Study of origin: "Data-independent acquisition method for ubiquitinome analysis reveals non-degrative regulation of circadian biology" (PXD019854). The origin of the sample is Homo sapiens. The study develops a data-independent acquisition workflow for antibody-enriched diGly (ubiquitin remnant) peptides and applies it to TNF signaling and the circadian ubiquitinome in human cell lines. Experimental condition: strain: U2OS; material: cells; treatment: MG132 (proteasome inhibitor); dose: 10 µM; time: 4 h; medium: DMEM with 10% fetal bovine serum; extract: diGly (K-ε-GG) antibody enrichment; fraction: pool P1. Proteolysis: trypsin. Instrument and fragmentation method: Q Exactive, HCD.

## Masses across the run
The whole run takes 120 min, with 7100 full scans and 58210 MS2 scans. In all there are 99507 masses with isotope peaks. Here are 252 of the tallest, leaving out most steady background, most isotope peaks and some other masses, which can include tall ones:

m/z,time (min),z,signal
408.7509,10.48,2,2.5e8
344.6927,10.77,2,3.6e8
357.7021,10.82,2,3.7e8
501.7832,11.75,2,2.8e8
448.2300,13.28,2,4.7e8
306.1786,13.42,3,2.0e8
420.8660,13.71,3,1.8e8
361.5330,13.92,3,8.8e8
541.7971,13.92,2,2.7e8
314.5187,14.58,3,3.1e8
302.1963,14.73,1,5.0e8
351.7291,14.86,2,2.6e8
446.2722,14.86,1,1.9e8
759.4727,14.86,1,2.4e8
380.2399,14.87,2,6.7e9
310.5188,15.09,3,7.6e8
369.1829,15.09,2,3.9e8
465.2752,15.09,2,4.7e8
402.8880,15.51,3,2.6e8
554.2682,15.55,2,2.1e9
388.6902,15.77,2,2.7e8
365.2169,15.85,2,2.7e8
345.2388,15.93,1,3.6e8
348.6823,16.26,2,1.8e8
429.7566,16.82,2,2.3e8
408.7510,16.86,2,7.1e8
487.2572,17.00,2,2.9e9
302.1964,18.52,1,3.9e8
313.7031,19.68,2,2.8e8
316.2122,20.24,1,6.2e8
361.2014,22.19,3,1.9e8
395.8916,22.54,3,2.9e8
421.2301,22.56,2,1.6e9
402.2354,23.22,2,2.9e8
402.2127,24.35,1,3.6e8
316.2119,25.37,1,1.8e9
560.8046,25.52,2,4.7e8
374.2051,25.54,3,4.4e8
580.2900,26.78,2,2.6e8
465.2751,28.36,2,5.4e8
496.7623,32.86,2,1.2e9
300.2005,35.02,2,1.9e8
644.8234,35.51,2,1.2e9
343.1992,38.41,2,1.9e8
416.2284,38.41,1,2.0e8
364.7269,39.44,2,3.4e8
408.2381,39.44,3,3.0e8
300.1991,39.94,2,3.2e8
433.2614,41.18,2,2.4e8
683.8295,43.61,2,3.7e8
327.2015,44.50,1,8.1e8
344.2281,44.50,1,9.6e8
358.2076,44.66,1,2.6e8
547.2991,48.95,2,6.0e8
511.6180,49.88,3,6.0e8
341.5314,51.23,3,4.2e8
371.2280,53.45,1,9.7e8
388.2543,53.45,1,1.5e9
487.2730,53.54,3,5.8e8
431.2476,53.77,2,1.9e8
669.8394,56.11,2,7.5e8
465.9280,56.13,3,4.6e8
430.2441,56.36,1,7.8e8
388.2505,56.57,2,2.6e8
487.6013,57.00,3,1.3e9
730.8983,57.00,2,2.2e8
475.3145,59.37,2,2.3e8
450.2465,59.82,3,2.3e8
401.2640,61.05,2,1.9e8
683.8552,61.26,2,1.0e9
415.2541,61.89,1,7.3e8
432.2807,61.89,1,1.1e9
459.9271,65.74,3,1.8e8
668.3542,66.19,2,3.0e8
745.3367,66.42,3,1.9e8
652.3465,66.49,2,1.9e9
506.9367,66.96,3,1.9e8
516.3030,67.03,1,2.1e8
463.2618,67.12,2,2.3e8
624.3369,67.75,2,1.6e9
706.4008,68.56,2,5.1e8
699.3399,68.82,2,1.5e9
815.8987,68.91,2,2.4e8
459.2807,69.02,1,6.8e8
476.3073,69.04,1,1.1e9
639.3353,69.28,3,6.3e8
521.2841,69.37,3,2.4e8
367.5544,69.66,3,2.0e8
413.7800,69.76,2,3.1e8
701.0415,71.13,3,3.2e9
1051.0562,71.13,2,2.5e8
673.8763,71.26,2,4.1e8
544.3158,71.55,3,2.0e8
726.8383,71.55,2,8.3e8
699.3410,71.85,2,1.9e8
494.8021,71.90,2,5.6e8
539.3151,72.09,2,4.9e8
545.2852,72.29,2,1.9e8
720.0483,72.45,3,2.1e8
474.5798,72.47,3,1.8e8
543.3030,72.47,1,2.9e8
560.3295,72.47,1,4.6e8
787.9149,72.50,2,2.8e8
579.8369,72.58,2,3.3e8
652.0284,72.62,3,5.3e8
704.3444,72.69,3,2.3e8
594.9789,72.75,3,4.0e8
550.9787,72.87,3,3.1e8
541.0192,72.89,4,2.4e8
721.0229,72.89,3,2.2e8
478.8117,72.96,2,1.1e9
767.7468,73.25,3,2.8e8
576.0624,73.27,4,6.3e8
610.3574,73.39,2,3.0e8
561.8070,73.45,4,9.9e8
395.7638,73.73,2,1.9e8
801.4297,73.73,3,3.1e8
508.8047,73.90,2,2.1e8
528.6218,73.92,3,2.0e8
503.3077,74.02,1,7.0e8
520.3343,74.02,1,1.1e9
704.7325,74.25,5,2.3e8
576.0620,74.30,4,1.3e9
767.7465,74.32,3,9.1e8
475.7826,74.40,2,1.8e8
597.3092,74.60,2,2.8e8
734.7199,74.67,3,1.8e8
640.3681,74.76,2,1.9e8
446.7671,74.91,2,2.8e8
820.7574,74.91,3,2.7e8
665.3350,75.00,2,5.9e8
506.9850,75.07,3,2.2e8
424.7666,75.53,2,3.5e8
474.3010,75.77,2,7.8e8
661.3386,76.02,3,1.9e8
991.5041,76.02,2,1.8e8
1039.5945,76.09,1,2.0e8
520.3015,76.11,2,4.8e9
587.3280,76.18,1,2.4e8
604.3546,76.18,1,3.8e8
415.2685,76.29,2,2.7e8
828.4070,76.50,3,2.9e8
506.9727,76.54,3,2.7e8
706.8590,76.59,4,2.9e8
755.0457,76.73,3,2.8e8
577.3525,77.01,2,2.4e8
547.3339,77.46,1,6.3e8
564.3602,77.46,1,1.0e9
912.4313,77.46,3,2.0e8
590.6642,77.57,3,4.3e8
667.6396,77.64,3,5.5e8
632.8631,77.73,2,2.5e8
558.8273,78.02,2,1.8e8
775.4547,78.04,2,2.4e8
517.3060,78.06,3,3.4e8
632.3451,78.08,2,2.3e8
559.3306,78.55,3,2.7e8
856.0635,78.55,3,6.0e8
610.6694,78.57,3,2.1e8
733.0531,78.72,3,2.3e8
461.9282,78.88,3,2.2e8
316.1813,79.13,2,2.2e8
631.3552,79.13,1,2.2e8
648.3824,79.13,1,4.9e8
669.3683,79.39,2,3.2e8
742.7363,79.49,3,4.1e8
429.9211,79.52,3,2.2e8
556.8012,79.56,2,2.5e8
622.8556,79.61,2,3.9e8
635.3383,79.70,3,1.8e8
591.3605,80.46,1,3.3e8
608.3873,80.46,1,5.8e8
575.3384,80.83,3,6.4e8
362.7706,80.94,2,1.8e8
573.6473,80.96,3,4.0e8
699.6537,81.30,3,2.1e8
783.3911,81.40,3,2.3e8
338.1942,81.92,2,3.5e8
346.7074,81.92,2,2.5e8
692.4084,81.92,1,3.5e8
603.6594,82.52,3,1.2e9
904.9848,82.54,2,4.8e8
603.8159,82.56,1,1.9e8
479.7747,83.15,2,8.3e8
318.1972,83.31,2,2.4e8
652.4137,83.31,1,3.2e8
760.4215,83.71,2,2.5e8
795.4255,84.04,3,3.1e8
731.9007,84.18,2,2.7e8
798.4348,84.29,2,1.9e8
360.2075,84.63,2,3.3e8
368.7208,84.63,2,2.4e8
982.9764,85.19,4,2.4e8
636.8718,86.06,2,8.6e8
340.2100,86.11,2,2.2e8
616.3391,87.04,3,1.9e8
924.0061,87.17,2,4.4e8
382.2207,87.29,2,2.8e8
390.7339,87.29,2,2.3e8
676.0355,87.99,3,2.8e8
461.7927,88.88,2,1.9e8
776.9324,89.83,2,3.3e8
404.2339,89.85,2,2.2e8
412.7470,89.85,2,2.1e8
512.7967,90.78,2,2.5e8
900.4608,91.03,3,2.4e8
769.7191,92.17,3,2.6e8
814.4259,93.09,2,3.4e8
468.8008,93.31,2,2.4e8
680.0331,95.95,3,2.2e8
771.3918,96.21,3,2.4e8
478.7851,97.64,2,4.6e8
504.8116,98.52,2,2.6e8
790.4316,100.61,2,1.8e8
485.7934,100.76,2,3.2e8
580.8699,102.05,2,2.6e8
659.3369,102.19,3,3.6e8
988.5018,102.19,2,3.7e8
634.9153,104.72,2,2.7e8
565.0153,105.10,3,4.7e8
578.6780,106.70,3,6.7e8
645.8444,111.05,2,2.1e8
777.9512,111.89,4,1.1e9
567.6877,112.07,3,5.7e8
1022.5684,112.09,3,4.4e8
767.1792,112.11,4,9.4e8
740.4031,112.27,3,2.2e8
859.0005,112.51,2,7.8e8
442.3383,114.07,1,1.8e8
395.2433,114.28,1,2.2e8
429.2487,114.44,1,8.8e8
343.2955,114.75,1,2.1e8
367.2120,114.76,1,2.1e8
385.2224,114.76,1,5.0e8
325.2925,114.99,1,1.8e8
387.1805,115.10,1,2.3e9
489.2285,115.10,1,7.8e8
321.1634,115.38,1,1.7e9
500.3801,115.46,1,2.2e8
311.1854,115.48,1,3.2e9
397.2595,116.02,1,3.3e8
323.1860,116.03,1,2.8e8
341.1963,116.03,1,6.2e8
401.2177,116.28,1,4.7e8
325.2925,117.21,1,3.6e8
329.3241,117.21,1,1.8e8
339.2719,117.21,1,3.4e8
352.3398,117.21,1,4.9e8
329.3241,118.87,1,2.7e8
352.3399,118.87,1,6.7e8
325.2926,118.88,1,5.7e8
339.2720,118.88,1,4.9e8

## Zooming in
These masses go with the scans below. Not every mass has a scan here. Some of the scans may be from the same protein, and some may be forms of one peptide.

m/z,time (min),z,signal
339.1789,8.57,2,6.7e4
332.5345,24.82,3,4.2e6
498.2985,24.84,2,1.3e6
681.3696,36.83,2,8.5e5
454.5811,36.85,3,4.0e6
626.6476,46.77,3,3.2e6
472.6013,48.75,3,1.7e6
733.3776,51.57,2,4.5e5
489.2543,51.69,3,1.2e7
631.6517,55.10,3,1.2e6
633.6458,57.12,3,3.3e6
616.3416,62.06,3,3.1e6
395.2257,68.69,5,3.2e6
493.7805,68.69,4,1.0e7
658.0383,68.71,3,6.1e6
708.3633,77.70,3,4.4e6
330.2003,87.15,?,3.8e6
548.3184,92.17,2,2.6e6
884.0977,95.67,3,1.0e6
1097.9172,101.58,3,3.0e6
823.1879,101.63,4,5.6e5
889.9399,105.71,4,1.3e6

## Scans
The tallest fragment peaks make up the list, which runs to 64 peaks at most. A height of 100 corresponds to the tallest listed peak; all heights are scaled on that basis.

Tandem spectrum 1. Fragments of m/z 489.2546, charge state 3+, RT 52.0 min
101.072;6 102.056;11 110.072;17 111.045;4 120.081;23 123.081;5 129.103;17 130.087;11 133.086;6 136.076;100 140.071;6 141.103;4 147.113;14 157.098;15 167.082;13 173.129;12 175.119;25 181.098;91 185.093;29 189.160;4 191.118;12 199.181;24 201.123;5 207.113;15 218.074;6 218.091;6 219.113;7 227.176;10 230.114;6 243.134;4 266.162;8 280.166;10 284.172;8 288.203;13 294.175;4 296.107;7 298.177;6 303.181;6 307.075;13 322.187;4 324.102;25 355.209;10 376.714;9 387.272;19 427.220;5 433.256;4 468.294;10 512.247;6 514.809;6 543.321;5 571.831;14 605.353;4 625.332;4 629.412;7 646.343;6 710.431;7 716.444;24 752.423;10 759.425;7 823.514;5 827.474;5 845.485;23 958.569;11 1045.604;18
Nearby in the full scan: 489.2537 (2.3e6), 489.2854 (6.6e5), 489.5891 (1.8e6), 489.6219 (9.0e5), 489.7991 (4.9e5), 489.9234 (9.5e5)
Peak assignments:
175.119  y1 +R
288.203  y2 +L
387.272  y3 +V
629.412  y4 +K[GG]
716.444  y5 +S
845.485  y6 +E
958.569  y7 +I
1045.604  y8 +S
571.831  y9++ +P
324.102  b2 +YC[Carbamidomethyl]
827.474  y6-H2O
296.107  a2
280.166  internal PSI-H2O
298.177  internal PSI
427.220  internal PSIE
102.056  E immonium
136.076  Y immonium
Candidate peptides:
1. YC[Carbamidomethyl]PSIESK[GG]VLR	near certain
Further peaks fit a co-eluting peptide: LLFHLAHK [z=2] - y1 147.113, b2 227.176, y2 284.172, y3 355.209, y4 468.294, y5 605.353, y6 752.423

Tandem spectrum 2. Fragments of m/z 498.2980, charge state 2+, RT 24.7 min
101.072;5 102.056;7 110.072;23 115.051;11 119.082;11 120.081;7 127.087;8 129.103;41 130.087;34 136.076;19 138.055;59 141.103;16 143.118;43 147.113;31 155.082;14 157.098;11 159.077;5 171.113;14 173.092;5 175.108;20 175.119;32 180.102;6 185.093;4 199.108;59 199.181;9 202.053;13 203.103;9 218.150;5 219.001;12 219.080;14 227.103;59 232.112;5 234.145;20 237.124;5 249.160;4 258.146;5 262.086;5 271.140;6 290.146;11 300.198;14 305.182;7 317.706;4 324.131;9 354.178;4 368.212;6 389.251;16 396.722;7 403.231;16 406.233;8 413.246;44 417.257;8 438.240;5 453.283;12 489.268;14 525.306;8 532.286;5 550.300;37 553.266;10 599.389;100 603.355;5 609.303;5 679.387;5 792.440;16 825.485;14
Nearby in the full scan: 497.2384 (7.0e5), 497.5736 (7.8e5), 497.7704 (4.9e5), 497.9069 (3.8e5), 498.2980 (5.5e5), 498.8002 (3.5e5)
Peak assignments:
147.113  y1 +K
389.251  y2 +K[GG]
599.389  y4 +PL
300.198  y4++
825.485  y6 +PE
413.246  y6++
171.113  b2 +AV
129.103  y1-H2O
130.087  y1-NH3
143.118  a2
453.283  internal PLK[GG]
102.056  E immonium
Candidate peptides:
1. AVPEPLK[GG]K	toss-up

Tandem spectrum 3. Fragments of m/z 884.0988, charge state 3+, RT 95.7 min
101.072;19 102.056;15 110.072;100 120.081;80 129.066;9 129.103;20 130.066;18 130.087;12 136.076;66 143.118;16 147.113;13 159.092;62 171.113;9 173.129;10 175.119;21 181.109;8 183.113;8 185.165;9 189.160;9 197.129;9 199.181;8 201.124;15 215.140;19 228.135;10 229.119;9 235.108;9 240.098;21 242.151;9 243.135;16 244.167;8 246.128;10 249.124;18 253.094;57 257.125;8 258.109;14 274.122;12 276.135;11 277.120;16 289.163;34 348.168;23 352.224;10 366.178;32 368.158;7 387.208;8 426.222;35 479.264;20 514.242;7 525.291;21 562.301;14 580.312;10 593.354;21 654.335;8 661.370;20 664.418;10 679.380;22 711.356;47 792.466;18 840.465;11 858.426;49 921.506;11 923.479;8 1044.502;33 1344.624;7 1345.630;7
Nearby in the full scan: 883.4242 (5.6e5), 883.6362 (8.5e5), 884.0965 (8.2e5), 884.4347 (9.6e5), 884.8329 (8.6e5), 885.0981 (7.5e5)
Peak assignments:
175.119  y1 +R
289.163  y3 +GG
426.222  y4 +H
525.291  y5 +V
654.335  y6 +E
711.356  y7 +G
858.426  y8 +F
1044.502  y9 +W
1344.624  y11 +NW
253.094  b2 +HD
366.178  b3 +I
479.264  b4 +I
580.312  b5 +T
679.380  b6 +V
792.466  b7 +L
921.506  b8 +E
514.242  y9-NH3++
348.168  b3-H2O
562.301  b5-H2O
661.370  b6-H2O
173.129  internal TV-CO
183.113  internal TV-H2O
197.129  internal IT-H2O
201.124  internal TV
215.140  internal IT
229.119  internal DI
240.098  internal EQ-H2O
243.135  internal LE
257.125  internal QQ
258.109  internal EQ
101.072  Q immonium
102.056  E immonium
110.072  H immonium
120.081  F immonium
159.092  W immonium
1345.630  y11 iso1
Candidate peptides:
1. HDIITVLEQQENWWFGEVHGGR	near certain

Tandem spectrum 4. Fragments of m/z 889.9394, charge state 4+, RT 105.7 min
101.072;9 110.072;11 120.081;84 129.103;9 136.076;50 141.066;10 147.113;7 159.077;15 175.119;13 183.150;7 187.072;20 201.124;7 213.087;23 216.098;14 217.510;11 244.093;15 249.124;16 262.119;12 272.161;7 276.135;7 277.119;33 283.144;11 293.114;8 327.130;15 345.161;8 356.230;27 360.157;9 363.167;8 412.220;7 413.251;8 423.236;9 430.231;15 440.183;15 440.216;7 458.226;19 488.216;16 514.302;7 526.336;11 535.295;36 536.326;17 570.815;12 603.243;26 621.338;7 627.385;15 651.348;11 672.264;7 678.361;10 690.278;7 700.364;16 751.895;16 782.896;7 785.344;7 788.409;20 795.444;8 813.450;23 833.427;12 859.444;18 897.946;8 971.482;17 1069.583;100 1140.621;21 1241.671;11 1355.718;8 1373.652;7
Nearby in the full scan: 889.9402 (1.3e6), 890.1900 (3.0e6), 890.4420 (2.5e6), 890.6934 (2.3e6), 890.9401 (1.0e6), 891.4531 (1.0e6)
Peak assignments:
175.119  y1 +R
423.236  y3 +TF
536.326  y4 +L
651.348  y5 +D
788.409  y6 +H
859.444  y7 +A
430.231  y7++
1069.583  y9 +PL
535.295  y9++
1140.621  y10 +A
570.815  y10++
1241.671  y11 +T
621.338  y11++
1355.718  y12 +N
678.361  y12++
751.895  y13++ +F
833.427  y14++ +Y
897.946  y15++ +E
971.482  y16++ +F
187.072  b2 +AD
458.226  b5 +TGL
700.364  b6 +K[GG]
813.450  b7 +L
327.130  b4-H2O
440.216  b5-H2O
795.444  b7-H2O
159.077  a2
201.124  internal SI
213.087  internal PD
216.098  internal NT
244.093  internal QD
249.124  internal TF
262.119  internal FN
272.161  internal TGL
276.135  internal FQ
277.119  internal FE
293.114  internal EY
356.230  internal LK[GG]
360.157  internal PDF
363.167  internal FNT
413.251  internal GLK[GG]
440.183  internal FEY
488.216  internal PDFQ
514.302  internal TGLK[GG]
526.336  internal GLK[GG]L
603.243  internal PDFQD
690.278  internal PDFQDS
101.072  Q immonium
110.072  H immonium
120.081  F immonium
136.076  Y immonium
Candidate peptides:
1. ADTGLK[GG]LPDFQDSIFEYFNTAPLAHDLTFR	near certain

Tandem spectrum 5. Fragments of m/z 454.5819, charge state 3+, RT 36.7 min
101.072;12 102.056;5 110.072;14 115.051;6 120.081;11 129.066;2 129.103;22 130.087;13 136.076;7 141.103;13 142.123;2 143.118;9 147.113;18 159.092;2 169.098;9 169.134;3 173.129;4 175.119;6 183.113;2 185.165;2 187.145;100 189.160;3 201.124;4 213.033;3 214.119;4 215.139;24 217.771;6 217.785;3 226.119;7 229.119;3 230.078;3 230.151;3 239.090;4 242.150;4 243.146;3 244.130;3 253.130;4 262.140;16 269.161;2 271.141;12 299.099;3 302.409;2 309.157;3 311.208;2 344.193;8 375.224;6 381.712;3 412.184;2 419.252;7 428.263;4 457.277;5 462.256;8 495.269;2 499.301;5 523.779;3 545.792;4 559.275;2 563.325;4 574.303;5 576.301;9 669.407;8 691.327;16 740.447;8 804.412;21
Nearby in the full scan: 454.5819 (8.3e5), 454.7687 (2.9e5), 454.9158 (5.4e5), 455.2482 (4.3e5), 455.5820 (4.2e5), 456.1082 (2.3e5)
Peak assignments:
147.113  y1 +K
262.140  y2 +D
375.224  y3 +L
462.256  y4 +S
576.301  y5 +N
691.327  y6 +D
804.412  y7 +I
523.779  y8++ +K[GG]
574.303  y9++ +T
215.139  b2 +TL
129.103  y1-H2O
130.087  y1-NH3
244.130  y2-H2O
559.275  y5-NH3
187.145  a2
173.129  internal SL-CO
183.113  internal SL-H2O
201.124  internal SL
229.119  internal ID
230.078  internal DN
344.193  internal TK[GG]
457.277  internal LTK[GG]
Candidate peptides:
1. TLTK[GG]IDNSLDK	near certain

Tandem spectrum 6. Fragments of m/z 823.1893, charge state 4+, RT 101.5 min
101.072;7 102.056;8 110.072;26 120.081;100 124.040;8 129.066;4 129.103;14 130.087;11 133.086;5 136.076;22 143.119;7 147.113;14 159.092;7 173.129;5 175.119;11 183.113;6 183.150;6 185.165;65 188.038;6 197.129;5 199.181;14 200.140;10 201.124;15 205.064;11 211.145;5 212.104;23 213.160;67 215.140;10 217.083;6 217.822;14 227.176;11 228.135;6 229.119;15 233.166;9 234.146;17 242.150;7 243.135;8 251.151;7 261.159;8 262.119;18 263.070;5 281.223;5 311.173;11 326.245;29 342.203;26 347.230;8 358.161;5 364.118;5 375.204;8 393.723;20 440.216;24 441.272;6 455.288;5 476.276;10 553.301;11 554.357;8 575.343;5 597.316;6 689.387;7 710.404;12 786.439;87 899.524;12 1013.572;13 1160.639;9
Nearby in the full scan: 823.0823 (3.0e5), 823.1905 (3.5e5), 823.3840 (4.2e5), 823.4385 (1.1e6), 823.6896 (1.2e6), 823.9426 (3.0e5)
Peak assignments:
147.113  y1 +K
234.146  y2 +S
347.230  y3 +I
476.276  y4 +E
575.343  y5 +V
689.387  y6 +N
786.439  y7 +P
393.723  y7++
899.524  y8 +L
1013.572  y9 +N
1160.639  y10 +F
213.160  b2 +LV
326.245  b3 +L
554.357  b5 +LD
129.103  y1-H2O
130.087  y1-NH3
185.165  a2
101.072  internal GA-CO
129.066  internal GA
173.129  internal LS-CO
183.113  internal LS-H2O
183.150  internal LP-CO
199.181  internal LL-CO
200.140  internal NL-CO
201.124  internal LS
211.145  internal LP
212.104  internal PN
215.140  internal LE-CO
217.083  internal SE
227.176  internal LL
228.135  internal NL
229.119  internal LD
233.166  internal IF-CO
243.135  internal LE
261.159  internal IF
262.119  internal FN
263.070  internal M[Oxidation]D
311.173  internal PNV
342.203  internal LLD
358.161  internal DLE
364.118  internal TM[Oxidation]D
375.204  internal IFN
440.216  internal PNVE
441.272  internal VLLD
455.288  internal LLDL
553.301  internal PNVEI
102.056  E immonium
120.081  F immonium
Candidate peptides:
1. LVLLDLSEGTK[GG]GATM[Oxidation]DLEIFNLPNVEISK	very likely

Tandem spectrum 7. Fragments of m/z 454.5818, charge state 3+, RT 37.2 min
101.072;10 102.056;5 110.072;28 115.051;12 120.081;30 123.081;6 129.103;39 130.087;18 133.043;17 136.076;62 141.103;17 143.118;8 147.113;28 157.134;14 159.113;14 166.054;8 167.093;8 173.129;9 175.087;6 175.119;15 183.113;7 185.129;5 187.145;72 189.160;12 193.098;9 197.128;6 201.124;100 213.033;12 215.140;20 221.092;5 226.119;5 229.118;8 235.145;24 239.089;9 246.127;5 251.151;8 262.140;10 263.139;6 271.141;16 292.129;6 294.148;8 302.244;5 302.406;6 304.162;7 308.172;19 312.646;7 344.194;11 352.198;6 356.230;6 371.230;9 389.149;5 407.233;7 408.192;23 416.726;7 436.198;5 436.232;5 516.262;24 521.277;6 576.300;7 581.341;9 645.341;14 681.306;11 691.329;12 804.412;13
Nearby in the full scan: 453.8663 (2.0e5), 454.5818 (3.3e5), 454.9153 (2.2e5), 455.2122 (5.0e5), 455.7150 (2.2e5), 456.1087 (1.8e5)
The same precursor as scan 5. Shared peaks include scan 5's b2, y1, y2, y5, y6 and y7.
Peak assignments:
147.113  y1 +K
262.140  y2 +D
576.300  y5 +NSL
691.329  y6 +D
804.412  y7 +I
215.140  b2 +TL
129.103  y1-H2O
130.087  y1-NH3
197.128  b2-H2O
187.145  a2
Candidate peptides:
1. TLTK[GG]IDNSLDK	near certain

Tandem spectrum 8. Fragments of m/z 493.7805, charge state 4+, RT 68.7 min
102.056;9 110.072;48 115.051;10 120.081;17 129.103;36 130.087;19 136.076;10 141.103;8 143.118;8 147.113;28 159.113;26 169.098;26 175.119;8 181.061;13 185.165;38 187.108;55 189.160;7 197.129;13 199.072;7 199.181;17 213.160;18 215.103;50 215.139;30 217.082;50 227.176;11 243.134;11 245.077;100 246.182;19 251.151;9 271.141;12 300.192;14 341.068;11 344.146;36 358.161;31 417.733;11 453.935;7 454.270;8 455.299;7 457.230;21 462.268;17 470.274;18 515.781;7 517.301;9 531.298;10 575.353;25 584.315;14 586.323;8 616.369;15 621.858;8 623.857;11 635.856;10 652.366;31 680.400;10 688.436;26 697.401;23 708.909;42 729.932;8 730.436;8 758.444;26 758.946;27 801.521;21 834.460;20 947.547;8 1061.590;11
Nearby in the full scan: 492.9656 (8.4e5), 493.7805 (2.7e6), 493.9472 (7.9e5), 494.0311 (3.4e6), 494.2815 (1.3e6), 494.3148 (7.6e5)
Peak assignments:
147.113  y1 +K
246.182  y2 +V
470.274  y4 +SH
584.315  y5 +N
697.401  y6 +L
834.460  y7 +H
417.733  y7++
947.547  y8 +L
1061.590  y9 +N
531.298  y9++
652.366  y10++ +K[GG]
708.909  y11++ +L
758.444  y12++ +V
215.103  b2 +VD
344.146  b3 +E
457.230  b4 +I
129.103  y1-H2O
130.087  y1-NH3
187.108  a2
358.161  internal DEI
455.299  internal VLK[GG]
102.056  E immonium
110.072  H immonium
758.946  y12++ iso1
Candidate peptides:
1. VDEIVLK[GG]NLHLNSHVK	near certain

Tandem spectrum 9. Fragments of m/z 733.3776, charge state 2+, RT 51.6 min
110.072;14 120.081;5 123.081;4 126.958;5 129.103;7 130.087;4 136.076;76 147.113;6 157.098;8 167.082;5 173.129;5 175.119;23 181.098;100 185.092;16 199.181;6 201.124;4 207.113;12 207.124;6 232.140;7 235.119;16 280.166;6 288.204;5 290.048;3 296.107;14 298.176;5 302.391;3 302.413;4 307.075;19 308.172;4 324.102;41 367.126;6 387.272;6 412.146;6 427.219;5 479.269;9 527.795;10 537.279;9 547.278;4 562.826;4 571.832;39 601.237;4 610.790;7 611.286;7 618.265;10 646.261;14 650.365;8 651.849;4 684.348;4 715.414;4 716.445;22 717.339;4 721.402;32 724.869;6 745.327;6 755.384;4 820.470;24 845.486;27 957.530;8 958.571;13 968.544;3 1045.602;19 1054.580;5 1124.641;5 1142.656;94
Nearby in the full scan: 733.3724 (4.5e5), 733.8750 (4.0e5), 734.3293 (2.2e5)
The same neutral mass as scan 1, at another charge and at about the same time. The peaks in common include that scan's y1, y2, y3, y5, y6, y7, y8 and y9++.
Peak assignments:
175.119  y1 +R
288.204  y2 +L
387.272  y3 +V
716.445  y5 +SK[GG]
845.486  y6 +E
958.571  y7 +I
1045.602  y8 +S
1142.656  y9 +P
571.832  y9++
651.849  y10++ +C[Carbamidomethyl]
324.102  b2 +YC[Carbamidomethyl]
1124.641  y9-H2O
562.826  y9-H2O++
296.107  a2
724.869  precursor-NH3++
157.098  internal PS-CO
167.082  internal PS-H2O
173.129  internal SI-CO
185.092  internal PS
201.124  internal SI
280.166  internal PSI-H2O
298.176  internal PSI
427.219  internal PSIE
136.076  Y immonium
Candidate peptides:
1. YC[Carbamidomethyl]PSIESK[GG]VLR	near certain

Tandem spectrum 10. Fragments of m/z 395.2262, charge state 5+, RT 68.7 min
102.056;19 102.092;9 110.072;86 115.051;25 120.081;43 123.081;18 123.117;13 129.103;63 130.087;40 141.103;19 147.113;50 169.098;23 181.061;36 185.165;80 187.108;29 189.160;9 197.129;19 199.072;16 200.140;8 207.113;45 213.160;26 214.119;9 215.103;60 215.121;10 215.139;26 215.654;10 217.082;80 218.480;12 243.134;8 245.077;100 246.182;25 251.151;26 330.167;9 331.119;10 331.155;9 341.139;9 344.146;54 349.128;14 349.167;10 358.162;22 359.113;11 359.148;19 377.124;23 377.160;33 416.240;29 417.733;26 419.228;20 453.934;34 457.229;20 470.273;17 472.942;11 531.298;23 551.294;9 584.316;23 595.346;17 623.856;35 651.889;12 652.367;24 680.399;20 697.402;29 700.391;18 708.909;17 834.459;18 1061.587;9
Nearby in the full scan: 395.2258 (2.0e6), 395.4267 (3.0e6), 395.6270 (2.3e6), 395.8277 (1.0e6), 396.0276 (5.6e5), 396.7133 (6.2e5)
The same neutral mass as scan 8, in a different charge state and at about the same time. Shared peaks include scan 8's y5, y6, y7, y7++, y9, y9++, y10++ and y11++.
Peak assignments:
147.113  y1 +K
246.182  y2 +V
470.273  y4 +SH
584.316  y5 +N
697.402  y6 +L
834.459  y7 +H
417.733  y7++
1061.587  y9 +NL
531.298  y9++
652.367  y10++ +K[GG]
708.909  y11++ +L
472.942  y11+++
215.103  b2 +VD
344.146  b3 +E
457.229  b4 +I
129.103  y1-H2O
130.087  y1-NH3
700.391  y11-NH3++
187.108  a2
358.162  internal DEI
102.056  E immonium
110.072  H immonium
Candidate peptides:
1. VDEIVLK[GG]NLHLNSHVK	near certain

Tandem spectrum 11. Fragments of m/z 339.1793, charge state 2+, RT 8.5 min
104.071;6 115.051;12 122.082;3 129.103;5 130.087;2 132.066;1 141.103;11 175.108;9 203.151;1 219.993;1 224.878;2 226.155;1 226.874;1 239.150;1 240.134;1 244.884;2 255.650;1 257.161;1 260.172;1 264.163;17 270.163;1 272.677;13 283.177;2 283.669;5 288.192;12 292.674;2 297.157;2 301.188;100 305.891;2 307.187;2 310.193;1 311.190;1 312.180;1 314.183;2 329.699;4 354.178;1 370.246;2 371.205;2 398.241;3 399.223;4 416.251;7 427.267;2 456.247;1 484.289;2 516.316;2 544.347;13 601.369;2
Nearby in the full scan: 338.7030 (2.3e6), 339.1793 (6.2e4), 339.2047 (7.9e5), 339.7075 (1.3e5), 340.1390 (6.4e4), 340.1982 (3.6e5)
Peak assignments: no assignments
Candidate peptides: unidentified

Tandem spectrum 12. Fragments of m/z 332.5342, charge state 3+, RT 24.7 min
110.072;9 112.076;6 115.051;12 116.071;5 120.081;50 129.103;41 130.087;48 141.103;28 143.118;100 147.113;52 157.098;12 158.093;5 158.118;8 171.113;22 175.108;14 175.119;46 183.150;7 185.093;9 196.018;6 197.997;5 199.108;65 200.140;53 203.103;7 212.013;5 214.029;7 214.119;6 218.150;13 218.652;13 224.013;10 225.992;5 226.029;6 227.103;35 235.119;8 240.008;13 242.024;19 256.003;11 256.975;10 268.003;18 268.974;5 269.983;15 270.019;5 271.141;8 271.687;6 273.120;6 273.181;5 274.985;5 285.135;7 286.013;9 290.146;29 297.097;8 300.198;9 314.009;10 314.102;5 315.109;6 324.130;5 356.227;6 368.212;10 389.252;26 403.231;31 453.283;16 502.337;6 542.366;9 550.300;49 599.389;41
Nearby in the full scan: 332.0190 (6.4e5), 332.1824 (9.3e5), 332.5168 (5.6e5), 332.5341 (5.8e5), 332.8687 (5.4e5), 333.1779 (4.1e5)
Peak assignments:
147.113  y1 +K
389.252  y2 +K[GG]
502.337  y3 +L
599.389  y4 +P
300.198  y4++
171.113  b2 +AV
129.103  y1-H2O
130.087  y1-NH3
143.118  a2
453.283  internal PLK[GG]
Candidate peptides:
1. AVPEPLK[GG]K	likely

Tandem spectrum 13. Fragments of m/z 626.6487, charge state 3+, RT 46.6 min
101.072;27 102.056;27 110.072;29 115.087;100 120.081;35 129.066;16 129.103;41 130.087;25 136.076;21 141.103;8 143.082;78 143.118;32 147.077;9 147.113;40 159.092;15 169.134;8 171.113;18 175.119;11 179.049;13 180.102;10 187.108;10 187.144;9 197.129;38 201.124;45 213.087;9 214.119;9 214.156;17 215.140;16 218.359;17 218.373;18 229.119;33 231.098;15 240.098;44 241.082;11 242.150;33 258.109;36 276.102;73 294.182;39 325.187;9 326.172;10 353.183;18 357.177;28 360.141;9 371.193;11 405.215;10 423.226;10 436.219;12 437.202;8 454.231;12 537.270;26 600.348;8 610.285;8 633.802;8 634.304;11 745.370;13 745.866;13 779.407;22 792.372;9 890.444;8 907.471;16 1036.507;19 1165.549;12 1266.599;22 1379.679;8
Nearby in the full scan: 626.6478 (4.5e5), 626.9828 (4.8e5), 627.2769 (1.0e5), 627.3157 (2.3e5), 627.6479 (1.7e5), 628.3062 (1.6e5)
Peak assignments:
147.113  y1 +K
294.182  y2 +F
423.226  y3 +E
537.270  y4 +N
779.407  y5 +K[GG]
907.471  y6 +Q
1036.507  y7 +E
1165.549  y8 +E
1266.599  y9 +T
633.802  y9++
1379.679  y10 +L
143.082  b2 +AA
242.150  b3 +V
371.193  b4 +E
129.103  y1-H2O
130.087  y1-NH3
405.215  y3-H2O
890.444  y6-NH3
745.370  y11-H2O++
745.866  y11-NH3++
353.183  b4-H2O
115.087  a2
214.156  a3
143.118  internal AV-CO
171.113  internal AV
187.144  internal LT-CO
197.129  internal LT-H2O
201.124  internal VE-CO
213.087  internal TE-H2O
215.140  internal LT
229.119  internal VE
231.098  internal TE
240.098  internal EQ-H2O
258.109  internal EQ
357.177  internal VEQ
360.141  internal TEE
101.072  Q immonium
102.056  E immonium
120.081  F immonium
634.304  y9++ iso1
Candidate peptides:
1. AAVEQLTEEQK[GG]NEFK	near certain

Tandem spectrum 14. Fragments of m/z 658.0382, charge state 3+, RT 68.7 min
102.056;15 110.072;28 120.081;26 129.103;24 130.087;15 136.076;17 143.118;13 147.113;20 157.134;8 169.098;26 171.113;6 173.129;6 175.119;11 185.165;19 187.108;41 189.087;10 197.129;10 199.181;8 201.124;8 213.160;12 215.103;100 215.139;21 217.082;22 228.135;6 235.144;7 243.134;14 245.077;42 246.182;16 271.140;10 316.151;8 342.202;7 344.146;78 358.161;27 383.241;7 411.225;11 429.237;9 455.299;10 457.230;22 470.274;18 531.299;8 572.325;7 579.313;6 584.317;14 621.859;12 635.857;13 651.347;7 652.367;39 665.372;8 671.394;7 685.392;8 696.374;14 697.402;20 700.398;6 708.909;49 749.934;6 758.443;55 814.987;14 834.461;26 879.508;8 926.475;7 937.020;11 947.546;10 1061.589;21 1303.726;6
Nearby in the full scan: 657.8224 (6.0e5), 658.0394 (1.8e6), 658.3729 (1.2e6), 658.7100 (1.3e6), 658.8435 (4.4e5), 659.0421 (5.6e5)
The same neutral mass as scan 8, in a different charge state and at about the same time. The peaks in common include scan 8's y6, y7, y8, y9, y9++, y10++, y11++ and y12++.
Peak assignments:
147.113  y1 +K
246.182  y2 +V
383.241  y3 +H
470.274  y4 +S
584.317  y5 +N
697.402  y6 +L
834.461  y7 +H
947.546  y8 +L
1061.589  y9 +N
531.299  y9++
1303.726  y10 +K[GG]
652.367  y10++
708.909  y11++ +L
758.443  y12++ +V
814.987  y13++ +I
879.508  y14++ +E
937.020  y15++ +D
215.103  b2 +VD
344.146  b3 +E
457.230  b4 +I
129.103  y1-H2O
130.087  y1-NH3
700.398  y11-NH3++
749.934  y12-NH3++
187.108  a2
316.151  a3
429.237  a4
185.165  internal IV-CO
213.160  internal IV
215.139  internal EI-CO
217.082  internal DE-CO
228.135  internal NL
243.134  internal EI
245.077  internal DE
342.202  internal EIV
358.161  internal DEI
455.299  internal VLK[GG]
102.056  E immonium
110.072  H immonium
Candidate peptides:
1. VDEIVLK[GG]NLHLNSHVK	near certain

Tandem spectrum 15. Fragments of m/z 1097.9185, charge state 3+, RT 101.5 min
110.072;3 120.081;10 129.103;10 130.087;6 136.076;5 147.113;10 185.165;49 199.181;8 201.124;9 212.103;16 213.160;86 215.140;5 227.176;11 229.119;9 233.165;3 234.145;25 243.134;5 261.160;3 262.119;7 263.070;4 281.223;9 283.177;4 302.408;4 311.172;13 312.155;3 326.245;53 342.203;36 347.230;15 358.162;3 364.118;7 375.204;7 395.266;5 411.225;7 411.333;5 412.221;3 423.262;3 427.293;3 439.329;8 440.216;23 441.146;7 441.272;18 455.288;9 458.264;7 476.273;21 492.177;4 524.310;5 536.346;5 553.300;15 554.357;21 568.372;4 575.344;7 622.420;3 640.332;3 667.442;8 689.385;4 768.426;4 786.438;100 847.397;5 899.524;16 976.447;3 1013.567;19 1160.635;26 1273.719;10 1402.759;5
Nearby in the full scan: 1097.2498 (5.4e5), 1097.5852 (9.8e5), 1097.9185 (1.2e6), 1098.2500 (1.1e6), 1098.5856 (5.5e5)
Peak assignments:
147.113  y1 +K
234.145  y2 +S
347.230  y3 +I
476.273  y4 +E
575.344  y5 +V
689.385  y6 +N
786.438  y7 +P
899.524  y8 +L
1013.567  y9 +N
1160.635  y10 +F
1273.719  y11 +I
1402.759  y12 +E
213.160  b2 +LV
326.245  b3 +L
439.329  b4 +L
554.357  b5 +D
667.442  b6 +L
129.103  y1-H2O
130.087  y1-NH3
458.264  y4-H2O
768.426  y7-H2O
536.346  b5-H2O
185.165  a2
411.333  a4
199.181  internal LL-CO
201.124  internal LS
212.103  internal PN
215.140  internal LE-CO
227.176  internal LL
229.119  internal LD
233.165  internal IF-CO
243.134  internal LE
261.160  internal IF
262.119  internal FN
263.070  internal M[Oxidation]D
311.172  internal PNV
342.203  internal LLD
358.162  internal DLE
364.118  internal TM[Oxidation]D
375.204  internal IFN
440.216  internal PNVE
441.272  internal VLLD
455.288  internal LLDL
553.300  internal PNVEI
640.332  internal PNVEIS
120.081  F immonium
Candidate peptides:
1. LVLLDLSEGTK[GG]GATM[Oxidation]DLEIFNLPNVEISK via the M+2 peak	near certain

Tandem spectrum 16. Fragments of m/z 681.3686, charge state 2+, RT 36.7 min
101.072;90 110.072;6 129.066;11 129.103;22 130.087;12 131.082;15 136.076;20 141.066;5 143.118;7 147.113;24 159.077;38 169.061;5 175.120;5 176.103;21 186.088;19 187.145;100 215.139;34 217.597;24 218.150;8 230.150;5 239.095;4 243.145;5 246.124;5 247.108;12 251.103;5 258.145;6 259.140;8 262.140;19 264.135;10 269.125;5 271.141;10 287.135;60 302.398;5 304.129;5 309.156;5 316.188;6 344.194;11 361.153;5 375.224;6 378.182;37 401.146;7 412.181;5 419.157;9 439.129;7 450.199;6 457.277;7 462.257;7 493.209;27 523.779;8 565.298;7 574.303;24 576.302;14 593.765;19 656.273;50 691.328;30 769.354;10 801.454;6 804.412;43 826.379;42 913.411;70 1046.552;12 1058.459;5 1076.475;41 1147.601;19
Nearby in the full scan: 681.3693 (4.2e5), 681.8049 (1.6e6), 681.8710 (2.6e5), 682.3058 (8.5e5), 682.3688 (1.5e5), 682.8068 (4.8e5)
The same neutral mass as scan 7, in a different charge state and at about the same time. Recurring here: that scan's b2, y1, y2, y5, y6 and y7.
Peak assignments:
147.113  y1 +K
262.140  y2 +D
375.224  y3 +L
462.257  y4 +S
576.302  y5 +N
691.328  y6 +D
804.412  y7 +I
1046.552  y8 +K[GG]
523.779  y8++
1147.601  y9 +T
574.303  y9++
215.139  b2 +TL
316.188  b3 +T
129.103  y1-H2O
130.087  y1-NH3
565.298  y9-H2O++
187.145  a2
457.277  internal LTK[GG]
Candidate peptides:
1. TLTK[GG]IDNSLDK	near certain
Further peaks fit a co-eluting peptide: TGQYSGIYDC[Carbamidomethyl]AK [z=2] - b2 159.077, y2 218.150, b3 287.135, y3 378.182, b4 450.199, y4 493.209, y5 656.273, y6 769.354, y7 826.379, y8 913.411, y9 1076.475

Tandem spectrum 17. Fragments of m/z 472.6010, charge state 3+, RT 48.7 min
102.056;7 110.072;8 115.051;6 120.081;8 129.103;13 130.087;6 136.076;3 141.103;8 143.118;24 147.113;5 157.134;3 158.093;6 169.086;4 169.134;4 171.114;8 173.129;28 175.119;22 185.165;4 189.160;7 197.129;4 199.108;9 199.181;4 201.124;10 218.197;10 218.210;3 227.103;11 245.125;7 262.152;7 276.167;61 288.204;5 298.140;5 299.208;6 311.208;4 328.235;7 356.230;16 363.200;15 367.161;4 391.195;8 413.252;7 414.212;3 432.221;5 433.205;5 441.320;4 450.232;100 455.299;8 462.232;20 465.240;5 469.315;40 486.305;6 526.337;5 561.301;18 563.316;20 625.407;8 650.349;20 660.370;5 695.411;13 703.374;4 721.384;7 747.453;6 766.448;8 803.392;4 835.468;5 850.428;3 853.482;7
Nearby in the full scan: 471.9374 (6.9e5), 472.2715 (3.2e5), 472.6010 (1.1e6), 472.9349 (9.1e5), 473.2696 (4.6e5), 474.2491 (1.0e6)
Peak assignments:
175.119  y1 +R
262.152  y2 +S
363.200  y3 +T
450.232  y4 +S
563.316  y5 +I
650.349  y6 +S
721.384  y7 +A
850.428  y8 +E
356.230  b2 +K[GG]L
469.315  b3 +I
695.411  b5 +PE
766.448  b6 +A
853.482  b7 +S
158.093  y1-NH3
245.125  y2-NH3
432.221  y4-H2O
433.205  y4-NH3
703.374  y7-H2O
465.240  y9-H2O++
835.468  b7-H2O
328.235  a2
441.320  a3
173.129  internal SI-CO
199.108  internal PE-CO
201.124  internal SI
227.103  internal PE
298.140  internal PEA
102.056  E immonium
Candidate peptides:
1. K[GG]LIPEASISTSR	near certain

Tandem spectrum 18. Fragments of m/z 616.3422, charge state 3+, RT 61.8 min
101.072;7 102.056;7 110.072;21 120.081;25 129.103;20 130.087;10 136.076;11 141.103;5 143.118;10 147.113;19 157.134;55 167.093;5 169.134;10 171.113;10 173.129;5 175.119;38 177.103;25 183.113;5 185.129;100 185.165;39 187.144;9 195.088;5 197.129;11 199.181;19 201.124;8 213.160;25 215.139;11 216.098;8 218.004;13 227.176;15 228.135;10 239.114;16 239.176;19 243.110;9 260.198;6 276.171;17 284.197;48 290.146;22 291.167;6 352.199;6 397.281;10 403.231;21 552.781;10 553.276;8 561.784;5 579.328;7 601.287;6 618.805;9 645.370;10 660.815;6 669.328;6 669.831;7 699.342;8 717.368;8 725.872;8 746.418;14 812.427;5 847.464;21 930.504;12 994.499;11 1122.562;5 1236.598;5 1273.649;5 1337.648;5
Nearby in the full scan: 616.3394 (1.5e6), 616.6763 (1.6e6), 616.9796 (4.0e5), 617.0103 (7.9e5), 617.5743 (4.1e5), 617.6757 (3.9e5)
Peak assignments:
175.119  y1 +R
290.146  y2 +D
403.231  y3 +I
645.370  y4 +K[GG]
746.418  y5 +T
847.464  y6 +T
994.499  y7 +M[Oxidation]
1122.562  y8 +Q
561.784  y8++
1236.598  y9 +N
618.805  y9++
1337.648  y10 +T
669.328  y10++
725.872  y11++ +L
185.129  b2 +LA
284.197  b3 +V
397.281  b4 +I
930.504  y7-CH4SO
552.781  y8-H2O++
553.276  y8-NH3++
1273.649  y10-CH4SO
660.815  y10-NH3++
157.134  a2
143.118  internal AV-CO
171.113  internal AV
185.165  internal VI-CO
187.144  internal LT-CO
197.129  internal LT-H2O
199.181  internal IL-CO
213.160  internal VI
215.139  internal LT
216.098  internal TN
227.176  internal IL
243.110  internal NQ
101.072  Q immonium
669.831  y10++ iso1
Candidate peptides:
1. LAVILTNQM[Oxidation]TTK[GG]IDR	near certain

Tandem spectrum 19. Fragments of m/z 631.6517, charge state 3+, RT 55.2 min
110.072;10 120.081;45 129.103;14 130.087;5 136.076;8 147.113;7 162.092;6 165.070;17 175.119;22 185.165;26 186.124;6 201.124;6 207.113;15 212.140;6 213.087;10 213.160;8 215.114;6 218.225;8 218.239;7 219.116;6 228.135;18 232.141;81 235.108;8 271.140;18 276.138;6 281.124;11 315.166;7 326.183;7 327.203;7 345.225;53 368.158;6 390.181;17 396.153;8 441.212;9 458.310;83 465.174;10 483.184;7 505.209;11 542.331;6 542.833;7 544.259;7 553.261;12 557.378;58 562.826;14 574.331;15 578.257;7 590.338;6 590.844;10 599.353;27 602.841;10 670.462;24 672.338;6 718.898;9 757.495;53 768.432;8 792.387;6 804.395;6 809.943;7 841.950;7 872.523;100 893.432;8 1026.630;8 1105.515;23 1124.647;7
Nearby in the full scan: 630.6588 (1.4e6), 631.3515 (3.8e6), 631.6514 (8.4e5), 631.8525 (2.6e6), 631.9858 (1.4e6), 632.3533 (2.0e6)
Peak assignments:
147.113  y1 +K
792.387  y6
893.432  y7 +T
1105.515  y9 +PD
553.261  y9++
235.108  b2 +FS
129.103  y1-H2O
130.087  y1-NH3
544.259  y9-H2O++
672.338  b7-NH3
207.113  a2
120.081  F immonium
Candidate peptides:
1. FSGAVLNVPDTSDNSK[GG]K	very likely

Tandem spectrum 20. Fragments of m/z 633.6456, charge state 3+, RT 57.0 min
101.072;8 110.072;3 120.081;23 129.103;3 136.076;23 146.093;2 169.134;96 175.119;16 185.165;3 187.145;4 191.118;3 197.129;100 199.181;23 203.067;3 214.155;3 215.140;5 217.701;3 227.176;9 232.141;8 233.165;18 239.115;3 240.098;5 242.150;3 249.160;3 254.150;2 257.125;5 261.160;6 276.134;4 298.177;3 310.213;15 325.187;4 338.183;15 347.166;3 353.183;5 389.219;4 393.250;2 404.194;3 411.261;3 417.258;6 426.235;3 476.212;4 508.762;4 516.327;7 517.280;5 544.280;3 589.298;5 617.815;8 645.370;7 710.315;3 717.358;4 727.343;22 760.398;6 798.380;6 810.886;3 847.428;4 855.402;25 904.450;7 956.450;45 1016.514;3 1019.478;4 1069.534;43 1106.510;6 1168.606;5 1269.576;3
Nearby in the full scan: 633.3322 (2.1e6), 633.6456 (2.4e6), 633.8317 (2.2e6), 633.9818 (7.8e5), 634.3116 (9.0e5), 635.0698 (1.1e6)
Peak assignments:
175.119  y1 +R
417.258  y2 +K[GG]
516.327  y3 +V
645.370  y4 +E
760.398  y5 +D
847.428  y6 +S
904.450  y7 +G
1019.478  y8 +D
1106.510  y9 +S
1269.576  y10 +Y
261.160  b2 +LF
389.219  b3 +Q
517.280  b4 +Q
810.886  y13-H2O++
233.165  a2
404.194  internal FQQ
101.072  Q immonium
120.081  F immonium
136.076  Y immonium
Candidate peptides:
1. LFQQIYSDGSDEVK[GG]R	near certain

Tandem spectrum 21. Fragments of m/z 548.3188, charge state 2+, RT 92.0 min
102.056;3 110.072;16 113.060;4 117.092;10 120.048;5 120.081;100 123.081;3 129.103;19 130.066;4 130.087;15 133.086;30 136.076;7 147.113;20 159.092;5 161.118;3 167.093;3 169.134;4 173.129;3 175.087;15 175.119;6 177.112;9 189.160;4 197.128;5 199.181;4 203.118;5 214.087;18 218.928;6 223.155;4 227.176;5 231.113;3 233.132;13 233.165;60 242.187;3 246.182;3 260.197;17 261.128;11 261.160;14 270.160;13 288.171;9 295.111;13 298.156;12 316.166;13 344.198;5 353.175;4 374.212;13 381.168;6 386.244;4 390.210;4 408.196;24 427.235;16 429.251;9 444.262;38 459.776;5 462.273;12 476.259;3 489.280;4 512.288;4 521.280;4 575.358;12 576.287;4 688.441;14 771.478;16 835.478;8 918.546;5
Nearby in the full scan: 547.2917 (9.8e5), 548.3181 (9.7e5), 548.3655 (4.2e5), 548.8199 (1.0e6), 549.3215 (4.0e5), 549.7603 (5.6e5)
Peak assignments: no assignments
Candidate peptides: no reliable match

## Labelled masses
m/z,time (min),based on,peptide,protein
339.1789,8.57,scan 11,no label,-
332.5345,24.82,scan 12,AVPEPLK[GG]K (uncertain),"MTO1, if the peptide is right"
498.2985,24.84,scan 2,AVPEPLK[GG]K (uncertain),"MTO1, if the peptide is right"
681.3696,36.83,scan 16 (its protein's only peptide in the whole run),TLTK[GG]IDNSLDK,ACVR1 (rests on one peptide)
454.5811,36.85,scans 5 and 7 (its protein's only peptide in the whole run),TLTK[GG]IDNSLDK,ACVR1 (rests on one peptide)
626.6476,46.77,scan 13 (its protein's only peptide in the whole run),AAVEQLTEEQK[GG]NEFK,TNNC1 (rests on one peptide)
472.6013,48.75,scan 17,K[GG]LIPEASISTSR,MTO1
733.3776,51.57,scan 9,YC[Carbamidomethyl]PSIESK[GG]VLR,MTO1
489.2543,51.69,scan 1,YC[Carbamidomethyl]PSIESK[GG]VLR,MTO1
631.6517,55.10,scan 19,FSGAVLNVPDTSDNSK[GG]K,CDC42BPB
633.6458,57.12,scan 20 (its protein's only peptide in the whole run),LFQQIYSDGSDEVK[GG]R,SUGT1 (rests on one peptide)
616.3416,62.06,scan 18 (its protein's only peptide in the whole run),LAVILTNQM[Oxidation]TTK[GG]IDR,RAD51C (rests on one peptide)
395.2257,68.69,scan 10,VDEIVLK[GG]NLHLNSHVK,MTO1
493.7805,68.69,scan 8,VDEIVLK[GG]NLHLNSHVK,MTO1
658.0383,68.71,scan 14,VDEIVLK[GG]NLHLNSHVK,MTO1
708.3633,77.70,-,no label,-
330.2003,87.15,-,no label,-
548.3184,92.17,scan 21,no label,-
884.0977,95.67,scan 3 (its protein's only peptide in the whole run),HDIITVLEQQENWWFGEVHGGR,ITSN2 (rests on one peptide)
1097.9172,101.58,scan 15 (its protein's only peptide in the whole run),LVLLDLSEGTK[GG]GATM[Oxidation]DLEIFNLPNVEISK via the M+2 peak,UEVLD (rests on one peptide)
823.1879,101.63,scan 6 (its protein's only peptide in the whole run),LVLLDLSEGTK[GG]GATM[Oxidation]DLEIFNLPNVEISK,UEVLD (rests on one peptide)
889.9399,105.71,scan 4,ADTGLK[GG]LPDFQDSIFEYFNTAPLAHDLTFR,CDC42BPB

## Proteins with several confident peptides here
- Scans 1, 8, 9, 10, 14 and 17: 3 peptides of 5-taurinomethyluridine-[tRNA] synthase subunit MTO1, mitochondrial (MTO1, Q9Y2Z2). These scans cover residues 291-306, 314-324 and 555-566 of its 717 residues. Scans 2 and 12 may belong here too.
- Scans 4 and 19: 2 peptides of Serine/threonine-protein kinase MRCK beta (CDC42BPB, Q9Y5S2). These scans cover residues 938-967 and 1529-1545 of its 1711 residues.